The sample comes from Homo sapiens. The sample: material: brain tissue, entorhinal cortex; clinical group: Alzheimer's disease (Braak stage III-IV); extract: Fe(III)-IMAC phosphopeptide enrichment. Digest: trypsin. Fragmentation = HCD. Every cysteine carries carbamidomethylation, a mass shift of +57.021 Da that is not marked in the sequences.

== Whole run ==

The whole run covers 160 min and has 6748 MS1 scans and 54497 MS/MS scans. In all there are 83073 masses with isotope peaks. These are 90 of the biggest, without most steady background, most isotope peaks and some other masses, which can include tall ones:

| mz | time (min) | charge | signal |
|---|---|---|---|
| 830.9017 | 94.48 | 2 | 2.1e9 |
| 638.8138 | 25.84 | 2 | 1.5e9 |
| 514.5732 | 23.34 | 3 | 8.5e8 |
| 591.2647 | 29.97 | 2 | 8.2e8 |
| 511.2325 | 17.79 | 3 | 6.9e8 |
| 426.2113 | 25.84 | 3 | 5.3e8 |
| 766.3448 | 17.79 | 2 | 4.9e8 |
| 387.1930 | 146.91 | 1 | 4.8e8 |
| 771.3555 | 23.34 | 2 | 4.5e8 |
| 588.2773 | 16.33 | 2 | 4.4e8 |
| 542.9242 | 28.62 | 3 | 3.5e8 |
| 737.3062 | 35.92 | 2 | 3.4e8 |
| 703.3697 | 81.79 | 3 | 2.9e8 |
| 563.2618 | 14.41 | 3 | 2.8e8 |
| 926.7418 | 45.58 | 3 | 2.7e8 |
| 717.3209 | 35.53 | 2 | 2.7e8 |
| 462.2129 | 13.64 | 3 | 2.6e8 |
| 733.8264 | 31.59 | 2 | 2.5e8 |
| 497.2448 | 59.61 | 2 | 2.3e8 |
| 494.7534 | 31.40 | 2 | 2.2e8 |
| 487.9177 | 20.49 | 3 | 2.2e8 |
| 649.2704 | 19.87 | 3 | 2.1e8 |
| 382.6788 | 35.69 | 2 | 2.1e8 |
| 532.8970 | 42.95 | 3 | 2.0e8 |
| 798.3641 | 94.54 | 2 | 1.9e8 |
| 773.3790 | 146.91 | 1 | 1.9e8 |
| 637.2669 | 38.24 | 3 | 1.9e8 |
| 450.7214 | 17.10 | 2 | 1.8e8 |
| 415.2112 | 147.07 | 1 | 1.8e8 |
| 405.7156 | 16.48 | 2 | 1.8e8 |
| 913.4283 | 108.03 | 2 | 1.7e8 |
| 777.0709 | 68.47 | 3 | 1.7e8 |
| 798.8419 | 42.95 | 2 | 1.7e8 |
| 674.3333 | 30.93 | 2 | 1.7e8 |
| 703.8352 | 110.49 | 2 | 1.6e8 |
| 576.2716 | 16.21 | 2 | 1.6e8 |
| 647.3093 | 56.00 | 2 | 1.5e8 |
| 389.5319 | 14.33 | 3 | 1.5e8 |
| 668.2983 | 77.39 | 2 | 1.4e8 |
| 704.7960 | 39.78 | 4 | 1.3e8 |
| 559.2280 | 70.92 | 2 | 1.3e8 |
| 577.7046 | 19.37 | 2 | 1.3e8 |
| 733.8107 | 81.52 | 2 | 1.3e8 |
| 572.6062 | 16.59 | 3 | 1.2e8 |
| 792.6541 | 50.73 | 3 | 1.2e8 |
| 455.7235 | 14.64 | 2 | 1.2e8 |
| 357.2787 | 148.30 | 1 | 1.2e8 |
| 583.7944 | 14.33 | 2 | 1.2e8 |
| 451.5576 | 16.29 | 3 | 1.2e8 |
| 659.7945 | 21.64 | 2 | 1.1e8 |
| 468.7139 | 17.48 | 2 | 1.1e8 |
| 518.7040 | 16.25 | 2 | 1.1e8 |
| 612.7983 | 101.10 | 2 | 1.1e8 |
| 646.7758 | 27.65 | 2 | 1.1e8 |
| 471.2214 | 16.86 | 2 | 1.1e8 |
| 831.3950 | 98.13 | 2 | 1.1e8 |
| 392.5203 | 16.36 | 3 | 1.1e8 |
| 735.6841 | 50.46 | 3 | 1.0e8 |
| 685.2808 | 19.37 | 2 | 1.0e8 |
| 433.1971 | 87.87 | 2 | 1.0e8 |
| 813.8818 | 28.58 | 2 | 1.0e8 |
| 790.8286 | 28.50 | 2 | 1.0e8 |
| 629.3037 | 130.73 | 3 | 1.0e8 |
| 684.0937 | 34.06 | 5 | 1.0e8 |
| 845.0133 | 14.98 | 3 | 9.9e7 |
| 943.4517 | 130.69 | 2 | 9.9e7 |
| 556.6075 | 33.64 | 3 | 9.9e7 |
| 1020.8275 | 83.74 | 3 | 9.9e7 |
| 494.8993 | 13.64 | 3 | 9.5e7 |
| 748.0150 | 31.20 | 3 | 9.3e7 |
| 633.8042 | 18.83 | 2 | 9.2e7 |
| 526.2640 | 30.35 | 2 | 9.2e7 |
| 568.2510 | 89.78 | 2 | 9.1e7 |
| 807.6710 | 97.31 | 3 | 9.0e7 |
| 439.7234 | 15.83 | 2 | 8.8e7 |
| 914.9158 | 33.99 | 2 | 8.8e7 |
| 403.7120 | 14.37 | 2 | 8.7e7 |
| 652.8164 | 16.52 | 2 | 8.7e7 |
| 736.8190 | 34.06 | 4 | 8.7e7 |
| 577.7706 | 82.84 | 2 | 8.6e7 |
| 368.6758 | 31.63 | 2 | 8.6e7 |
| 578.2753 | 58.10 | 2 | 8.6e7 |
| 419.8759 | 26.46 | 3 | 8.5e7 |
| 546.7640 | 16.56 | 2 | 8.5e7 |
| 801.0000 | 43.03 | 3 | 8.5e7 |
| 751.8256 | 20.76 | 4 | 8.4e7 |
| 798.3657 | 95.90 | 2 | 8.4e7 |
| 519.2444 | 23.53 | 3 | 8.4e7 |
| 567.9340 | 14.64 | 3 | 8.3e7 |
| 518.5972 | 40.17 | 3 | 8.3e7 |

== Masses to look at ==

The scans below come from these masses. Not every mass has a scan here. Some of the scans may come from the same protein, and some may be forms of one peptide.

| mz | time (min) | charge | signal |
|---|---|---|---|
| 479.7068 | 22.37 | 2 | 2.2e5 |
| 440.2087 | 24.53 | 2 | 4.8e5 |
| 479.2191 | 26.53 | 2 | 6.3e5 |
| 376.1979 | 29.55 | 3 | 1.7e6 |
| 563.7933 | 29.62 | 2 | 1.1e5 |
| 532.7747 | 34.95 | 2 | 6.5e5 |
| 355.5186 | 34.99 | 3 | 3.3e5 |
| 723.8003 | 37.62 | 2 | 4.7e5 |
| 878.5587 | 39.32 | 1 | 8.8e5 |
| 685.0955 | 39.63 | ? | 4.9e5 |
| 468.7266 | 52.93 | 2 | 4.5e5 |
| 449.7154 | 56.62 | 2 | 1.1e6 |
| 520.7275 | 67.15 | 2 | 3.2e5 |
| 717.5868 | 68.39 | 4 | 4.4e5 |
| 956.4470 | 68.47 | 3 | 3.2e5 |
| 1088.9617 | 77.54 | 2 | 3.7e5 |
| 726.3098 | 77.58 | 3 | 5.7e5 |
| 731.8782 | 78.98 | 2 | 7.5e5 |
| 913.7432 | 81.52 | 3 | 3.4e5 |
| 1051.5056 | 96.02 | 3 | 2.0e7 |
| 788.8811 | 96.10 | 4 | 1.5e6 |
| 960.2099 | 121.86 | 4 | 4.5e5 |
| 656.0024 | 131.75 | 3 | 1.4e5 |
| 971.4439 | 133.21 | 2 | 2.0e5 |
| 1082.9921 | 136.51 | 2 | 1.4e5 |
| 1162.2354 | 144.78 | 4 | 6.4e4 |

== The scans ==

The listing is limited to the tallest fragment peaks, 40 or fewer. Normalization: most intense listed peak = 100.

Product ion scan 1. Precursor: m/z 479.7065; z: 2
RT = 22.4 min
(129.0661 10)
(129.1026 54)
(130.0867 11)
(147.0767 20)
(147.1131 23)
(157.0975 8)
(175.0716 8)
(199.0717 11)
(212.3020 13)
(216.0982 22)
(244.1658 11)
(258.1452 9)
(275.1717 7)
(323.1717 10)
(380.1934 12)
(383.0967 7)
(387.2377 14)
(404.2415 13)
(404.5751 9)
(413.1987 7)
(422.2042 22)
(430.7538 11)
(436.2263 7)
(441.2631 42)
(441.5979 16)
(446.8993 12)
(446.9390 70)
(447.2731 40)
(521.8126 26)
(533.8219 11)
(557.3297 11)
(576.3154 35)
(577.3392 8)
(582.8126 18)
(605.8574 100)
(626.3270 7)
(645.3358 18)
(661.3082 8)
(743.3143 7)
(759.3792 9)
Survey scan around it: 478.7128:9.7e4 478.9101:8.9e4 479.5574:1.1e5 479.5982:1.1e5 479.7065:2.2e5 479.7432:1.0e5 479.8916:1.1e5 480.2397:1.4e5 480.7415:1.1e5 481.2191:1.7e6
Call: TNS[+79.9663]PGFQK (confidence 0.99)
Source protein: RNA-binding protein 26 (RBM26, Q5T8P6)
Annotation:
* 129.1026 = y1-H2O
* 576.3154 = y5
* 147.1131 = y1
* 216.0982 = b2
* 645.3358 = y6-H3PO4
* 380.1934 = y7-H3PO4++
* 130.0867 = y1-NH3
* 199.0717 = b2-NH3
* 323.1717 = y6-H3PO4++
* 759.3792 = y7-H3PO4
* 258.1452 = y2-NH3
* 383.0967 = b3
* 743.3143 = y6
* 275.1717 = y2

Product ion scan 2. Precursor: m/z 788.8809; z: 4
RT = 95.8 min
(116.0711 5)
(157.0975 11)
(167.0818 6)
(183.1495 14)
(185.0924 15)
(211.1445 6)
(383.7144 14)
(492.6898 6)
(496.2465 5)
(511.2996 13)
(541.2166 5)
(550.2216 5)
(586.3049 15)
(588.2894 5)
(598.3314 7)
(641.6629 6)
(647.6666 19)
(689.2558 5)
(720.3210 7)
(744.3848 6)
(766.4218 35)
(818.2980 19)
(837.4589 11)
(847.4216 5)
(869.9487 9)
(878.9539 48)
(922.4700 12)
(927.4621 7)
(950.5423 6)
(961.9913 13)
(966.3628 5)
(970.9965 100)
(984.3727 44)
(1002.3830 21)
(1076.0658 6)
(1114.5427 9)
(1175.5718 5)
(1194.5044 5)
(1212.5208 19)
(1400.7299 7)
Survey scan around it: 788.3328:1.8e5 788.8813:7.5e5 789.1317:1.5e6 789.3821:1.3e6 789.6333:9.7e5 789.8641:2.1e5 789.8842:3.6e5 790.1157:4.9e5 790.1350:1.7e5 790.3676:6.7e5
Call: TPS[+79.9663]PPEEPSPLPSPTASPNHTLAPASPAPAR at M+1 (confidence 0.90)
Source protein: Amphiphysin (AMPH, P49418)
Annotation:
* 984.3727 = b9-H2O
* 766.4218 = y8
* 1002.3830 = b9
* 818.2980 = b7
* 1212.5208 = b11
* 185.0924 = PS internal
* 383.7144 = y8++
* 183.1495 = PL-CO internal
* 511.2996 = y5
* 961.9913 = y20-NH3++
* 157.0975 = PS-CO internal
* 837.4589 = y9
* 1114.5427 = b11-H3PO4
* 869.9487 = y18-NH3++
* 598.3314 = y6
* 720.3210 = b7-H3PO4
* 211.1445 = PL internal
* 950.5423 = y10
* 167.0818 = PS-H2O internal
* 689.2558 = b6
* 1194.5044 = b11-H2O

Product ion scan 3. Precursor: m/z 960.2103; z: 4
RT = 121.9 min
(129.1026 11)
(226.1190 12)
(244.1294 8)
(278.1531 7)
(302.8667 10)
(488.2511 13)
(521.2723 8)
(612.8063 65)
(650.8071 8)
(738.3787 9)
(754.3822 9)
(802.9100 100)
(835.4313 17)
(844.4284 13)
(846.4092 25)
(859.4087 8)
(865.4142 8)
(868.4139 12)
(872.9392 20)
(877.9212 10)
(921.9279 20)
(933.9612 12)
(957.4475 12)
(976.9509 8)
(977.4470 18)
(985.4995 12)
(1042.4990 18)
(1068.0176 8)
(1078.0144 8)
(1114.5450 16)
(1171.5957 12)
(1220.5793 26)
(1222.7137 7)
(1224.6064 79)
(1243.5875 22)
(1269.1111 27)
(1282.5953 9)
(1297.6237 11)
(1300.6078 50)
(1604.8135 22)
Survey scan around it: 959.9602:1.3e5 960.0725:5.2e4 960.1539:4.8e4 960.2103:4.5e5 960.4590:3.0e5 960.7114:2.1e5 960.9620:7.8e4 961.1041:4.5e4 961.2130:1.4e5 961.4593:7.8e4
Call: unknown

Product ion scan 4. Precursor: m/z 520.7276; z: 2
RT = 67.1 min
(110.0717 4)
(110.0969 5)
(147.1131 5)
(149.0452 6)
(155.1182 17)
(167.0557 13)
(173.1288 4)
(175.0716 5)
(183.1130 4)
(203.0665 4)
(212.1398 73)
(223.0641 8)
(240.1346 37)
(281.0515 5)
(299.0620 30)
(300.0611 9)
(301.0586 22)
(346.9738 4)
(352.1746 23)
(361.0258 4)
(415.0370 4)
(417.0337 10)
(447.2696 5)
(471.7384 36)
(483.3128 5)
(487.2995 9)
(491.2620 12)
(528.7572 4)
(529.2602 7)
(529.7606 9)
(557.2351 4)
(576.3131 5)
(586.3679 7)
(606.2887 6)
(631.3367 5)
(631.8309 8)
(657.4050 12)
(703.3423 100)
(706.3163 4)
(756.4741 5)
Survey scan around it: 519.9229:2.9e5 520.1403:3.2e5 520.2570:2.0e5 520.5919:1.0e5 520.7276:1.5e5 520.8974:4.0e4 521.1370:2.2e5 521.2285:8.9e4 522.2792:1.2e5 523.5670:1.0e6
Call: GS[+79.9663]LPDTGWK (confidence 0.99)
Source protein: Low-density lipoprotein receptor-related protein 4 (LRP4, O75096)
Annotation:
* 703.3423 = y6
* 240.1346 = b3-H3PO4
* 471.7384 = parent-H3PO4++
* 352.1746 = y6++
* 491.2620 = y4
* 606.2887 = y5
* 147.1131 = y1
* 557.2351 = PDTGW internal

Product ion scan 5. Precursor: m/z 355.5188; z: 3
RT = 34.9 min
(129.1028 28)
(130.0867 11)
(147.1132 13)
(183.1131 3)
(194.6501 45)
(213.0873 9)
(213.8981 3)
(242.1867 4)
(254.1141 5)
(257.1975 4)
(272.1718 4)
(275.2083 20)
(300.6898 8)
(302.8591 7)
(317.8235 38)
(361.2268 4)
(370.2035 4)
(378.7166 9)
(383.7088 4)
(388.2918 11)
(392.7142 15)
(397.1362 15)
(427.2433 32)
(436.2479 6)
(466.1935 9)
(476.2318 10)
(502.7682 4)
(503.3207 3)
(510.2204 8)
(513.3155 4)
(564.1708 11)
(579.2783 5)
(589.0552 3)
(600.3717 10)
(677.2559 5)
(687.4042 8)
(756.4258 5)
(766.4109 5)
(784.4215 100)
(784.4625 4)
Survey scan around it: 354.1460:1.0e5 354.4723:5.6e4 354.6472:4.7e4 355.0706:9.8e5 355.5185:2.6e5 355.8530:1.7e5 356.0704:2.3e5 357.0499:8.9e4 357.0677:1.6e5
Call: IPS[+79.9663]SPDLKK (confidence 0.95)
Source protein: Potassium voltage-gated channel subfamily A member 2 (KCNA2, P16389)
Annotation:
* 194.6501 = y3++
* 317.8235 = y8+++
* 427.2433 = y8-H3PO4++
* 129.1028 = y1-H2O
* 275.2083 = y2
* 147.1132 = y1
* 130.0867 = y1-NH3
* 564.1708 = PS[+79.9663]SPD internal
* 388.2918 = y3
* 476.2318 = y8++
* 600.3717 = y5
* 378.7166 = y7-H3PO4++
* 687.4042 = y6
* 300.6898 = y5++
* 756.4258 = y7-H3PO4
* 579.2783 = b6-H3PO4
* 677.2559 = b6
* 257.1975 = y2-H2O
* 503.3207 = y4

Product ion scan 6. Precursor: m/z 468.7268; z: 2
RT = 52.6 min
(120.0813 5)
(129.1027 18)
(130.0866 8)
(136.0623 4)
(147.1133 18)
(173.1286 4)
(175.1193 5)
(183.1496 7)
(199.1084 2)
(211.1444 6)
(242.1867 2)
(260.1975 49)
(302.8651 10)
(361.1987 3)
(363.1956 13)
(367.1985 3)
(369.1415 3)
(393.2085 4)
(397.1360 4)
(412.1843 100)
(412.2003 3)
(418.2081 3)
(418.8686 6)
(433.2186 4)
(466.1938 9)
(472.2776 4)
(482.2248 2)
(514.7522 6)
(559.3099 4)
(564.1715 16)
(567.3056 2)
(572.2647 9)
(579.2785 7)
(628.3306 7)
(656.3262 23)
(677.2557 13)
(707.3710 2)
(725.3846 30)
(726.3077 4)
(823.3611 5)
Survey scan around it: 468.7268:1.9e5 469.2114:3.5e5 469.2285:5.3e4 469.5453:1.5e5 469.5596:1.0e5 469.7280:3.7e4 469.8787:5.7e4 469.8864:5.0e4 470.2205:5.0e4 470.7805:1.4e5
Against scan 5, this peptide measures about 128.10 Da lighter. The peaks in common include that scan's b6 and y1. Moved by the same mass, divided by the ion's charge: that scan's y3 to 260.1975 (y2 here), y5 to 472.2776 (y4 here), y6 to 559.3099 (y5 here), y8++ to 412.1843 (y7++ here).
Call: IPS[+79.9663]SPDLK (confidence 0.90) / IPSS[+79.9663]PDLK (confidence 0.10)
The doubt is over which residue is modified.
Source protein: Potassium voltage-gated channel subfamily A member 2 (KCNA2, P16389)
Annotation (top candidate):
* 412.1843 = y7++
* 260.1975 = y2
* 725.3846 = y7-H3PO4
* 129.1027 = y1-H2O
* 147.1133 = y1
* 564.1715 = PS[+79.9663]SPD internal
* 677.2557 = b6
* 363.1956 = y7-H3PO4++
* 130.0866 = y1-NH3
* 628.3306 = y6-H3PO4
* 579.2785 = b6-H3PO4
* 183.1496 = a2
* 211.1444 = b2
* 823.3611 = y7
* 726.3077 = y6
* 472.2776 = y4
* 559.3099 = y5
* 367.1985 = b4-H3PO4
* 242.1867 = y2-H2O

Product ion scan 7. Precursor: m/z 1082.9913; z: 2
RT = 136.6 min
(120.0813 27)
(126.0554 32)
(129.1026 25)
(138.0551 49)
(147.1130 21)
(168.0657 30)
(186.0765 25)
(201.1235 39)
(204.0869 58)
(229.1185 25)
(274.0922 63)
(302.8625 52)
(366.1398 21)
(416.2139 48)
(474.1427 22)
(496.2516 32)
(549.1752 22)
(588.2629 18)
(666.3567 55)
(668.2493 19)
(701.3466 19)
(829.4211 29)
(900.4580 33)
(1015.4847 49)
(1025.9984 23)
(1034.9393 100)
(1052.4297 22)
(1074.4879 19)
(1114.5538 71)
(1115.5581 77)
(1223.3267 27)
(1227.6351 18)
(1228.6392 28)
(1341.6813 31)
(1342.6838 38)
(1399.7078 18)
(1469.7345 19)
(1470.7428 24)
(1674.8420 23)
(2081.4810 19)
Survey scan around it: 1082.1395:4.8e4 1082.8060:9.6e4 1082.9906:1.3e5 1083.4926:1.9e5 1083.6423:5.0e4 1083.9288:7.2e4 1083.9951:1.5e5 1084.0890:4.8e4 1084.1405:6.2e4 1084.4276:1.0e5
Call: FTY[+79.9663]GFQNIVDAYGIGTYR (confidence 0.90) / FT[+79.9663]YGFQNIVDAYGIGTYR (confidence 0.05)
The doubt is over which residue is modified.
Source protein: V-type proton ATPase 116 kDa subunit a 1 (ATP6V0A1, Q93050)
Annotation (top candidate):
* 1115.5581 = y10 13C
* 1114.5538 = y10
* 666.3567 = y6
* 1015.4847 = y9
* 1342.6838 = y12 13C
* 900.4580 = y8
* 496.2516 = y4
* 1341.6813 = y12
* 829.4211 = y7
* 120.0813 = Imm-F
* 1470.7428 = y13 13C
* 474.1427 = b3-H2O
* 549.1752 = b4
* 1074.4879 = parent-NH3++
* 1469.7345 = y13
* 1227.6351 = y11

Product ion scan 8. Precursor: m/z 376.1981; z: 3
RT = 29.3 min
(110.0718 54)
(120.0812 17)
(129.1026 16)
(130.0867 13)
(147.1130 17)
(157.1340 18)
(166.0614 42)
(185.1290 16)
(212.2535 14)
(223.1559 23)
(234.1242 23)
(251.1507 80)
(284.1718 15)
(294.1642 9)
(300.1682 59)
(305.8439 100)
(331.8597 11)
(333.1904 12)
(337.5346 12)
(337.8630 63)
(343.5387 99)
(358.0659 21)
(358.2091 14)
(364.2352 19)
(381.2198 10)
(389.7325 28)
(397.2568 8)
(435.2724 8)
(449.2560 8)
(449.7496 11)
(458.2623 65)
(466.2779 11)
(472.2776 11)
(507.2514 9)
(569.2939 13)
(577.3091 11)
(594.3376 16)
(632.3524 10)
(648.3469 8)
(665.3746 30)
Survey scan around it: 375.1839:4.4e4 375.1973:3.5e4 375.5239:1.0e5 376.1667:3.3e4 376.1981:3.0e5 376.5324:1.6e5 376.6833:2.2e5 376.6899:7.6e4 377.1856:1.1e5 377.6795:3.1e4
Call: IHLAQS[+79.9663]LHK (confidence 0.99)
Source protein: Exportin-2 (CSE1L, P55060)
Annotation:
* 343.5387 = parent-H3PO4+++
* 251.1507 = b2
* 458.2623 = y8-H3PO4++
* 110.0718 = Imm-H
* 665.3746 = y6-H3PO4
* 389.7325 = y7-H3PO4++
* 223.1559 = a2
* 364.2352 = b3
* 157.1340 = LA-CO internal
* 147.1130 = y1
* 185.1290 = LA internal
* 129.1026 = y1-H2O
* 594.3376 = y5-H3PO4
* 284.1718 = y2
* 130.0867 = y1-NH3
* 333.1904 = y6-H3PO4++
* 466.2779 = y4-H3PO4
* 632.3524 = b6-H3PO4
* 507.2514 = y8++
* 397.2568 = y3
* 435.2724 = b4

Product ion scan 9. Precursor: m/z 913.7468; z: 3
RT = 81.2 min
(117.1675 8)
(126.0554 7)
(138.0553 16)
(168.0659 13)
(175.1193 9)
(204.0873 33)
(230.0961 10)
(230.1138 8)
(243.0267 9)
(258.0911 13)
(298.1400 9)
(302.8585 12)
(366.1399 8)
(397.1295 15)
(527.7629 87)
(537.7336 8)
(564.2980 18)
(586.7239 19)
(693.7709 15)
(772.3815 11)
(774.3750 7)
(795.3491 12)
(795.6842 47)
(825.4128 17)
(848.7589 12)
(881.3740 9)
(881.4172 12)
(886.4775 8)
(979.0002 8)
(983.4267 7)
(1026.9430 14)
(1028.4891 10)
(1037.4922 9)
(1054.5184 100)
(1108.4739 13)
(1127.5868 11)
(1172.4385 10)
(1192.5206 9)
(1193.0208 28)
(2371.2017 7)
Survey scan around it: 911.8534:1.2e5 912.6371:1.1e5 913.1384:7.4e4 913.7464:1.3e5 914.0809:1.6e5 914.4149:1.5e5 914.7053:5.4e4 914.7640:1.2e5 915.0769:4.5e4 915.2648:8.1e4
Call: AAHDES[+79.9663]PGNNVVDISVPPTTDGQKPN (confidence 0.60)
Source protein: Ras-related protein Rab-11B (RAB11B, Q15907), if the peptide is right
Annotation:
* 1054.5184 = y10
* 527.7629 = y10++
* 586.7239 = b11++
* 693.7709 = b13++
* 1172.4385 = b11
* 1037.4922 = y10-NH3
* 230.1138 = y2
* 537.7336 = b11-H3PO4++

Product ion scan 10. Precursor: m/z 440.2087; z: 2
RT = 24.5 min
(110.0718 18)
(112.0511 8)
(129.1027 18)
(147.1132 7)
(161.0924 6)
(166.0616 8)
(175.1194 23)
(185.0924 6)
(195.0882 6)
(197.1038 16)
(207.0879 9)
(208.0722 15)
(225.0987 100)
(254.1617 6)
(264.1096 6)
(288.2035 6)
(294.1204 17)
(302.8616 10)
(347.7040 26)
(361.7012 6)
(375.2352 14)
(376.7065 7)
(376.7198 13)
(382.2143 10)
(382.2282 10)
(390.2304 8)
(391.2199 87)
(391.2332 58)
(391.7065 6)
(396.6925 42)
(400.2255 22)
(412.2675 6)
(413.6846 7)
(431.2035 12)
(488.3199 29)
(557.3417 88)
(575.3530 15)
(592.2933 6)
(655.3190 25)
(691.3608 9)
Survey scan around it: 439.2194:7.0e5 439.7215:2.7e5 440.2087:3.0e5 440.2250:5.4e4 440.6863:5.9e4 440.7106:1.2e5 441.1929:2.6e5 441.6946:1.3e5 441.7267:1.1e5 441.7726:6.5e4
Call: SHS[+79.9663]LSIR (confidence 0.99)
Source protein: WD repeat-containing protein 37 (WDR37, Q9Y2I8)
Annotation:
* 225.0987 = b2
* 557.3417 = y5-H3PO4
* 391.2199 = parent-H3PO4++
* 396.6925 = y6++
* 488.3199 = y4
* 347.7040 = y6-H3PO4++
* 655.3190 = y5
* 175.1194 = y1
* 110.0718 = Imm-H
* 294.1204 = b3-H3PO4
* 197.1038 = a2
* 375.2352 = y3
* 431.2035 = parent-H2O++
* 207.0879 = b2-H2O
* 288.2035 = y2

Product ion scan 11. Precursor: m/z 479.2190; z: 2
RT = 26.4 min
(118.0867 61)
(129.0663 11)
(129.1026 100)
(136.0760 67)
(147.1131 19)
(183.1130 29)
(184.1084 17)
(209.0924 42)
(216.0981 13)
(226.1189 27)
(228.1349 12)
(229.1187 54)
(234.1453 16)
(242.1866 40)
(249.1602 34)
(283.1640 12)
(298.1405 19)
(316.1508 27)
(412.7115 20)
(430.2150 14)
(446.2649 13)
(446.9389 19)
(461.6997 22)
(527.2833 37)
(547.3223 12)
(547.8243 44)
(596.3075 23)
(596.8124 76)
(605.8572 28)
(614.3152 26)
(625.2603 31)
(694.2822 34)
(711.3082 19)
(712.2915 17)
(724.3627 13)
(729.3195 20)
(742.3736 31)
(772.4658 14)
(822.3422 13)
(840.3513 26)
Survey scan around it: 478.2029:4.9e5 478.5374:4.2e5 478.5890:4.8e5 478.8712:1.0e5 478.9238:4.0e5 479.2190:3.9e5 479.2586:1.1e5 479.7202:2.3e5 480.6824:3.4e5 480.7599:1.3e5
Call: KLS[+79.9663]SESQV (confidence 0.70) / KLSS[+79.9663]ESQV (confidence 0.25)
The doubt is over which residue is modified.
Source protein: Low-density lipoprotein receptor-related protein 4 (LRP4, O75096)
Annotation (top candidate):
* 118.0867 = y1
* 229.1187 = y2-NH3
* 242.1866 = b2
* 527.2833 = b5-H3PO4
* 694.2822 = b6-H2O
* 742.3736 = b7-H3PO4
* 625.2603 = b5
* 316.1508 = y3-NH3
* 614.3152 = b6-H3PO4
* 840.3513 = b7
* 712.2915 = b6
* 822.3422 = b7-H2O
* 228.1349 = y2-H2O

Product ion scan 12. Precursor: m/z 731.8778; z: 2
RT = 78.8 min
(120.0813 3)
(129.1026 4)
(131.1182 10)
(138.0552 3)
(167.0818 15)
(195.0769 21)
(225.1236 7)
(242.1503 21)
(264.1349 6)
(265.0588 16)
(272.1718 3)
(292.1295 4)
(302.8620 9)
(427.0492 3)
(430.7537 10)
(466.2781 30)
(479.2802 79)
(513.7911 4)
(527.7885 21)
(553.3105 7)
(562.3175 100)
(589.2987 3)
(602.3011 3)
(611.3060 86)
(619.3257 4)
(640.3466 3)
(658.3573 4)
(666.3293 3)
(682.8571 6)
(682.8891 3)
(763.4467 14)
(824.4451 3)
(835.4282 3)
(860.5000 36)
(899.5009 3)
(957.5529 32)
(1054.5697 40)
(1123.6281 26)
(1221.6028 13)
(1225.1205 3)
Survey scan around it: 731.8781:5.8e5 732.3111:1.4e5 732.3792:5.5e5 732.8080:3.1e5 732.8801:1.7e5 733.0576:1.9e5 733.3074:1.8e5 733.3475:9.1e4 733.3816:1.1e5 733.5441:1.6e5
Call: LQPS[+79.9663]PPPLSPPPR (confidence 0.99)
Source protein: Voltage-gated potassium channel KCNC2 (KCNC2, Q96PR1)
Annotation:
* 562.3175 = y11-H3PO4++
* 611.3060 = y11++
* 479.2802 = y9++
* 860.5000 = y8
* 957.5529 = y9
* 466.2781 = y4
* 1123.6281 = y11-H3PO4
* 242.1503 = b2
* 265.0588 = PS[+79.9663] internal
* 763.4467 = y7
* 1221.6028 = y11
* 430.7537 = y8++
* 225.1236 = b2-NH3
* 553.3105 = y5
* 513.7911 = y10-H3PO4++
* 899.5009 = b9-H3PO4
* 682.8891 = parent-H3PO4++
* 602.3011 = y11-H2O++
* 666.3293 = y12-H2O++
* 272.1718 = y2

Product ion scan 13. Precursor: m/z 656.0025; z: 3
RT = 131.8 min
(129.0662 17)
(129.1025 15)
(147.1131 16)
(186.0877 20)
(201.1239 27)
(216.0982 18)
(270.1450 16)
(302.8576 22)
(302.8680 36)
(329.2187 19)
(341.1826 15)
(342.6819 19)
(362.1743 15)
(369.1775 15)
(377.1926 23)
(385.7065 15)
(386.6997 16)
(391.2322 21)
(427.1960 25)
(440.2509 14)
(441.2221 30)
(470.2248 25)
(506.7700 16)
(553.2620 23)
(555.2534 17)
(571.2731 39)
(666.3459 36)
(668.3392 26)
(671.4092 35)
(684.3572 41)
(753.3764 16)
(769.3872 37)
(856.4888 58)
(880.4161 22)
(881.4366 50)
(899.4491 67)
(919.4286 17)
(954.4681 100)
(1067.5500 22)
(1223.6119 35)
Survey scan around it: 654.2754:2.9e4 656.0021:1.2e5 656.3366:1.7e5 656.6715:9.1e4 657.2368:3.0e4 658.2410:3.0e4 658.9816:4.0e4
Call: TPAAETLSQLGQTLQS[+79.9663]LK (confidence 0.95)
Source protein: Neuronal pentraxin-1 (NPTX1, Q15818)
Annotation:
* 954.4681 = y8
* 899.4491 = b9
* 856.4888 = y8-H3PO4
* 881.4366 = b9-H2O
* 684.3572 = b7
* 571.2731 = b6
* 769.3872 = y6
* 666.3459 = b7-H2O
* 671.4092 = y6-H3PO4
* 201.1239 = LS internal
* 668.3392 = y5
* 427.1960 = y3
* 470.2248 = b5
* 553.2620 = b6-H2O
* 1067.5500 = y9
* 880.4161 = y7-NH3
* 186.0877 = GQ internal
* 329.2187 = y3-H3PO4
* 216.0982 = SQ internal
* 555.2534 = y4
* 270.1450 = b3
* 147.1131 = y1
* 753.3764 = b8-H2O
* 341.1826 = b4
* 129.1025 = y1-H2O
* 369.1775 = PAAE internal

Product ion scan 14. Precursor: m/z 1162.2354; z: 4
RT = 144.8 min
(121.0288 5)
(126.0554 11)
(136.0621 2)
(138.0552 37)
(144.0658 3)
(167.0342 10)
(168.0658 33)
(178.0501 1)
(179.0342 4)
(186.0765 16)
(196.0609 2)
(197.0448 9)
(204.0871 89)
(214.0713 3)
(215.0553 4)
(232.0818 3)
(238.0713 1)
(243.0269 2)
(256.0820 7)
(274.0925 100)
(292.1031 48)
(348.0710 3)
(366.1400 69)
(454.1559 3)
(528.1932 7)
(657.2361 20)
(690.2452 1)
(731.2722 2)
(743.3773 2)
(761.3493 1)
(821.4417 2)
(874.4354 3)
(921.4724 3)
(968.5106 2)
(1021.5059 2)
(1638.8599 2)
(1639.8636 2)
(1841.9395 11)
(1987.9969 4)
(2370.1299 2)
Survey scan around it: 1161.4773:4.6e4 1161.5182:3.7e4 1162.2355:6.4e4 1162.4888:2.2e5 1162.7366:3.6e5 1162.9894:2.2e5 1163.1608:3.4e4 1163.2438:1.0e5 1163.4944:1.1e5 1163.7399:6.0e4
Call: MTQESALIFPFLN[+3007.0580]K (confidence 0.90)
Source protein: Cell adhesion molecule 3 (CADM3, Q8N126)
Annotation:
* 274.0925 = ox NeuAc-H2O
* 204.0871 = ox HexNAc
* 366.1400 = ox HexHexNAc
* 292.1031 = ox NeuAc
* 138.0552 = ox HexNAc fragment
* 168.0658 = ox HexNAc-2H2O
* 657.2361 = ox HexHexNAcNeuAc
* 186.0765 = ox HexNAc-H2O
* 1841.9395 = Y1
* 528.1932 = ox Hex2HexNAc
* 1987.9969 = Y1+Fuc
* 874.4354 = b8
* 921.4724 = Y1++
* 144.0658 = ox HexNAc fragment
* 1639.8636 = Y0 13C
* 1638.8599 = Y0
* 1021.5059 = b9
* 761.3493 = b7

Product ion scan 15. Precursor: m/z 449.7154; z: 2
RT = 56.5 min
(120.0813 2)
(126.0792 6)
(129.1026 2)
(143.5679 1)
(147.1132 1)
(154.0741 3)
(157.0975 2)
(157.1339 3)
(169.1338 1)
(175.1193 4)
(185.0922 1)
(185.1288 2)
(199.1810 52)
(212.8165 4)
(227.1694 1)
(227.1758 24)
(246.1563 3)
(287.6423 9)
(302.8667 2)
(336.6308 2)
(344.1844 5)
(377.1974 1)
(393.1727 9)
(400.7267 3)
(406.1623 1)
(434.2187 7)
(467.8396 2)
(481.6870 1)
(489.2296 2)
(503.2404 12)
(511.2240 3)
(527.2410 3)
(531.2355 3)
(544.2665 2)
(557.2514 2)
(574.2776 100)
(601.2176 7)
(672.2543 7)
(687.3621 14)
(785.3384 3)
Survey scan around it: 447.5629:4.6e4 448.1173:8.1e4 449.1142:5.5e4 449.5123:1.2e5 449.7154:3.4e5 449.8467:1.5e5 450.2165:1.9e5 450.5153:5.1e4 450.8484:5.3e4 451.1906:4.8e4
Call: LLGAS[+79.9663]MAR (confidence 0.70) / LLAGS[+79.9663]MAR (confidence 0.25)
The peaks leave doubt about the order of one residue pair.
Source protein: Polypeptide N-acetylgalactosaminyltransferase-like 6 (GALNTL6, Q49A17), if the peptide is right
Annotation (top candidate):
* 574.2776 = y6-H3PO4
* 199.1810 = a2
* 227.1758 = b2
* 687.3621 = y7-H3PO4
* 287.6423 = y6-H3PO4++
* 393.1727 = y7++
* 672.2543 = y6
* 344.1844 = y7-H3PO4++
* 175.1193 = y1
* 246.1563 = y2
* 400.7267 = parent-H3PO4++
* 785.3384 = y7
* 336.6308 = y6++
* 377.1974 = y3

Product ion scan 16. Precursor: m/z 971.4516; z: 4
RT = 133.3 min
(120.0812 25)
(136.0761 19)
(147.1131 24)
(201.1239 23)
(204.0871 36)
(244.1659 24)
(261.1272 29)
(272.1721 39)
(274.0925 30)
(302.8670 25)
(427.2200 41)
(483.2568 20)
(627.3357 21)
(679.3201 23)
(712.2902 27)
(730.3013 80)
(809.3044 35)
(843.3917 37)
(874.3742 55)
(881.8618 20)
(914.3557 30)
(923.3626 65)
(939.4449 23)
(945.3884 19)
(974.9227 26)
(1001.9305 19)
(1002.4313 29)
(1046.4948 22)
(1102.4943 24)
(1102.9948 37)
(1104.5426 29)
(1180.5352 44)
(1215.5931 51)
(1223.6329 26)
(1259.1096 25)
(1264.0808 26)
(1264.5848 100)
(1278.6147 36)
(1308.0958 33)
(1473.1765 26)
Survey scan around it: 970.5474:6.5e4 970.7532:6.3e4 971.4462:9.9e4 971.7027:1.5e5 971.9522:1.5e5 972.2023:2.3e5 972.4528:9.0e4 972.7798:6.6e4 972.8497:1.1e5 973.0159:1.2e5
Call: QEESQQPLTDLSPAGVTVLGAFGDS[+79.9663]PTPTPDHEEPR (confidence 0.35) / QEESQQPLTDLSPAGVTVLGAFGDSPT[+79.9663]PTPDHEEPR (confidence 0.10) / QEESQQPLTDLSPAGVTVLGAFGDSPTPT[+79.9663]PDHEEPR (confidence 0.10)
The doubt is over which residue is modified.
Source protein: PILR alpha-associated neural protein (PIANP, Q8IYJ0), if the peptide is right
Annotation (top candidate):
* 730.3013 = b6
* 272.1721 = y2
* 1002.4313 = y18++ 13C
* 712.2902 = b6-H2O
* 1264.0808 = y24++
* 120.0812 = Imm-F
* 945.3884 = y17++
* 1001.9305 = y18++

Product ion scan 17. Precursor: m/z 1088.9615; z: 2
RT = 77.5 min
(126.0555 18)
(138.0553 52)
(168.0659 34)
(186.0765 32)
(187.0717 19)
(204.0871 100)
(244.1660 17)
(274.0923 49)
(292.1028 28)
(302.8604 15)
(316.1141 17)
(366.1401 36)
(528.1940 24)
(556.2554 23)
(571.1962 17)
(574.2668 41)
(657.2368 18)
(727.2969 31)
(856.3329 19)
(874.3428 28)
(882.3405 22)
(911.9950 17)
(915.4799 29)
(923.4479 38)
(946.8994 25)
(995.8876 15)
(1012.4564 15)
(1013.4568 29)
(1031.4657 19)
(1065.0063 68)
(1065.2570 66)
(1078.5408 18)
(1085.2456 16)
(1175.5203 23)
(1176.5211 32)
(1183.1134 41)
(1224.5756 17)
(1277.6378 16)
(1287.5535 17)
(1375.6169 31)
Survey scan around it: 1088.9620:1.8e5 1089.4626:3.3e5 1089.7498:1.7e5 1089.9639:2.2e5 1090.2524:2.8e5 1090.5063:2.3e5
Call: ETEGEEQAQYLQVTS[+79.9663]CPK (confidence 0.85)
Source protein: Potassium voltage-gated channel subfamily A member 2 (KCNA2, P16389)
Annotation:
* 574.2668 = y5-H3PO4
* 1176.5211 = y9 13C
* 874.3428 = b8
* 528.1940 = b5-H2O
* 1175.5203 = y9
* 882.3405 = y7-NH3
* 856.3329 = b8-H2O
* 657.2368 = b6-H2O
* 571.1962 = y4
* 244.1660 = y2
* 1012.4564 = y8

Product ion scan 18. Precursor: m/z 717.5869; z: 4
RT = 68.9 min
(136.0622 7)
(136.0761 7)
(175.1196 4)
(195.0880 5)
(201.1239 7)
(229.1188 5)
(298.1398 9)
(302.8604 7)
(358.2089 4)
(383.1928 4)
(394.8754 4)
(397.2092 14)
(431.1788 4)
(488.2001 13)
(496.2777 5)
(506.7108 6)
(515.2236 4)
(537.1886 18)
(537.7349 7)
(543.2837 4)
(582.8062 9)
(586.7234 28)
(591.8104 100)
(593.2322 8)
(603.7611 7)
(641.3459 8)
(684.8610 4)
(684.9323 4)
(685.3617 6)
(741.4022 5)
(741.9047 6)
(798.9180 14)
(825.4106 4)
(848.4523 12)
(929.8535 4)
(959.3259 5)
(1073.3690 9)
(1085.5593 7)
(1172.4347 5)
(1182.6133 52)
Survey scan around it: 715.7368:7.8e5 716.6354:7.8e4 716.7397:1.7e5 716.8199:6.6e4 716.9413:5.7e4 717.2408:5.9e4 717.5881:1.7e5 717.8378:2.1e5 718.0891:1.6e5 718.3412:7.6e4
Call: AAHDES[+79.9663]PGNNVVDISVPPTTDGQKPNK (confidence 0.90)
Source protein: Ras-related protein Rab-11B (RAB11B, Q15907)
Annotation:
* 591.8104 = y11++
* 1182.6133 = y11
* 586.7234 = b11++
* 537.1886 = b10++
* 798.9180 = y15++
* 397.2092 = PPTT internal
* 488.2001 = b10-H3PO4++
* 848.4523 = y16++
* 1073.3690 = b10
* 582.8062 = y11-H2O++
* 593.2322 = b6-H3PO4
* 641.3459 = y12++
* 537.7349 = b11-H3PO4++
* 201.1239 = IS internal
* 1085.5593 = y10
* 741.9047 = y14++ 13C
* 685.3617 = y13++ 13C
* 1172.4347 = b11
* 959.3259 = b9
* 229.1188 = DI internal
* 741.4022 = y14++
* 431.1788 = b9-H3PO4++
* 684.8610 = y13++
* 394.8754 = y11+++
* 543.2837 = y10++
* 358.2089 = y3

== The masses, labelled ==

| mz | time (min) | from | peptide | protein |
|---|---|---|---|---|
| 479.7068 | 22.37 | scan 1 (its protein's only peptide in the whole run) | TNS[+79.9663]PGFQK | RBM26 (rests on one peptide) |
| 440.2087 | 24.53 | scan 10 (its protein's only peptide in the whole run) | SHS[+79.9663]LSIR | WDR37 (rests on one peptide) |
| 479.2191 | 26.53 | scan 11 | KLS[+79.9663]SESQV (site uncertain) | LRP4 |
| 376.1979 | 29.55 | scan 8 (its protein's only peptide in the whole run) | IHLAQS[+79.9663]LHK | CSE1L (rests on one peptide) |
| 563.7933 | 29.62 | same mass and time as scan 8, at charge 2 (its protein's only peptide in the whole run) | IHLAQS[+79.9663]LHK | CSE1L (rests on one peptide) |
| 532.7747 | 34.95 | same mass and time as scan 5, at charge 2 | IPS[+79.9663]SPDLKK | KCNA2 |
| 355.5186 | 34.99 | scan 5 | IPS[+79.9663]SPDLKK | KCNA2 |
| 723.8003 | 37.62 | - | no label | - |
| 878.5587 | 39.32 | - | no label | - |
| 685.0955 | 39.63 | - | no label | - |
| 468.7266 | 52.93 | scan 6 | IPS[+79.9663]SPDLK (site uncertain) | KCNA2 |
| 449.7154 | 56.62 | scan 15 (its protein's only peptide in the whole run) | LLGAS[+79.9663]MAR (uncertain) | GALNTL6, if the peptide is right (rests on one peptide) |
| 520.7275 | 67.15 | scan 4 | GS[+79.9663]LPDTGWK | LRP4 |
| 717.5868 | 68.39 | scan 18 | AAHDES[+79.9663]PGNNVVDISVPPTTDGQKPNK | RAB11B |
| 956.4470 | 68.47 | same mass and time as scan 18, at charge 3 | AAHDES[+79.9663]PGNNVVDISVPPTTDGQKPNK | RAB11B |
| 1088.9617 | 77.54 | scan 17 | ETEGEEQAQYLQVTS[+79.9663]CPK | KCNA2 |
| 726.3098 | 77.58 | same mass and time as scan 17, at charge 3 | ETEGEEQAQYLQVTS[+79.9663]CPK | KCNA2 |
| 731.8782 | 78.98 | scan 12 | LQPS[+79.9663]PPPLSPPPR | KCNC2 |
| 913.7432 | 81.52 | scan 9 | AAHDES[+79.9663]PGNNVVDISVPPTTDGQKPN (uncertain) | RAB11B, if the peptide is right |
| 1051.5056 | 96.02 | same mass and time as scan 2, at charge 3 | TPS[+79.9663]PPEEPSPLPSPTASPNHTLAPASPAPAR at M+1 | AMPH |
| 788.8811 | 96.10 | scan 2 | TPS[+79.9663]PPEEPSPLPSPTASPNHTLAPASPAPAR at M+1 | AMPH |
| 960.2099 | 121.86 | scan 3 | no label | - |
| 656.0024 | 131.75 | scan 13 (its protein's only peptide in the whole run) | TPAAETLSQLGQTLQS[+79.9663]LK | NPTX1 (rests on one peptide) |
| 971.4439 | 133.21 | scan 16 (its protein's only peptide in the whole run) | QEESQQPLTDLSPAGVTVLGAFGDS[+79.9663]PTPTPDHEEPR (only a guess) | PIANP, if the peptide is right (rests on one peptide) |
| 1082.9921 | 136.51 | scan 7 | FTY[+79.9663]GFQNIVDAYGIGTYR (site uncertain) | ATP6V0A1 |
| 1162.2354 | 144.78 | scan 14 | MTQESALIFPFLN[+3007.0580]K | CADM3 |

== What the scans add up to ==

- Scans 4 and 11: 2 peptides of Low-density lipoprotein receptor-related protein 4 (LRP4, O75096). These scans cover residues 1886-1894 and 1898-1905 of its 1905 residues.
- Scans 5, 6 and 17: 3 peptides of Potassium voltage-gated channel subfamily A member 2 (KCNA2, P16389). These scans cover residues 420-446 of its 499 residues.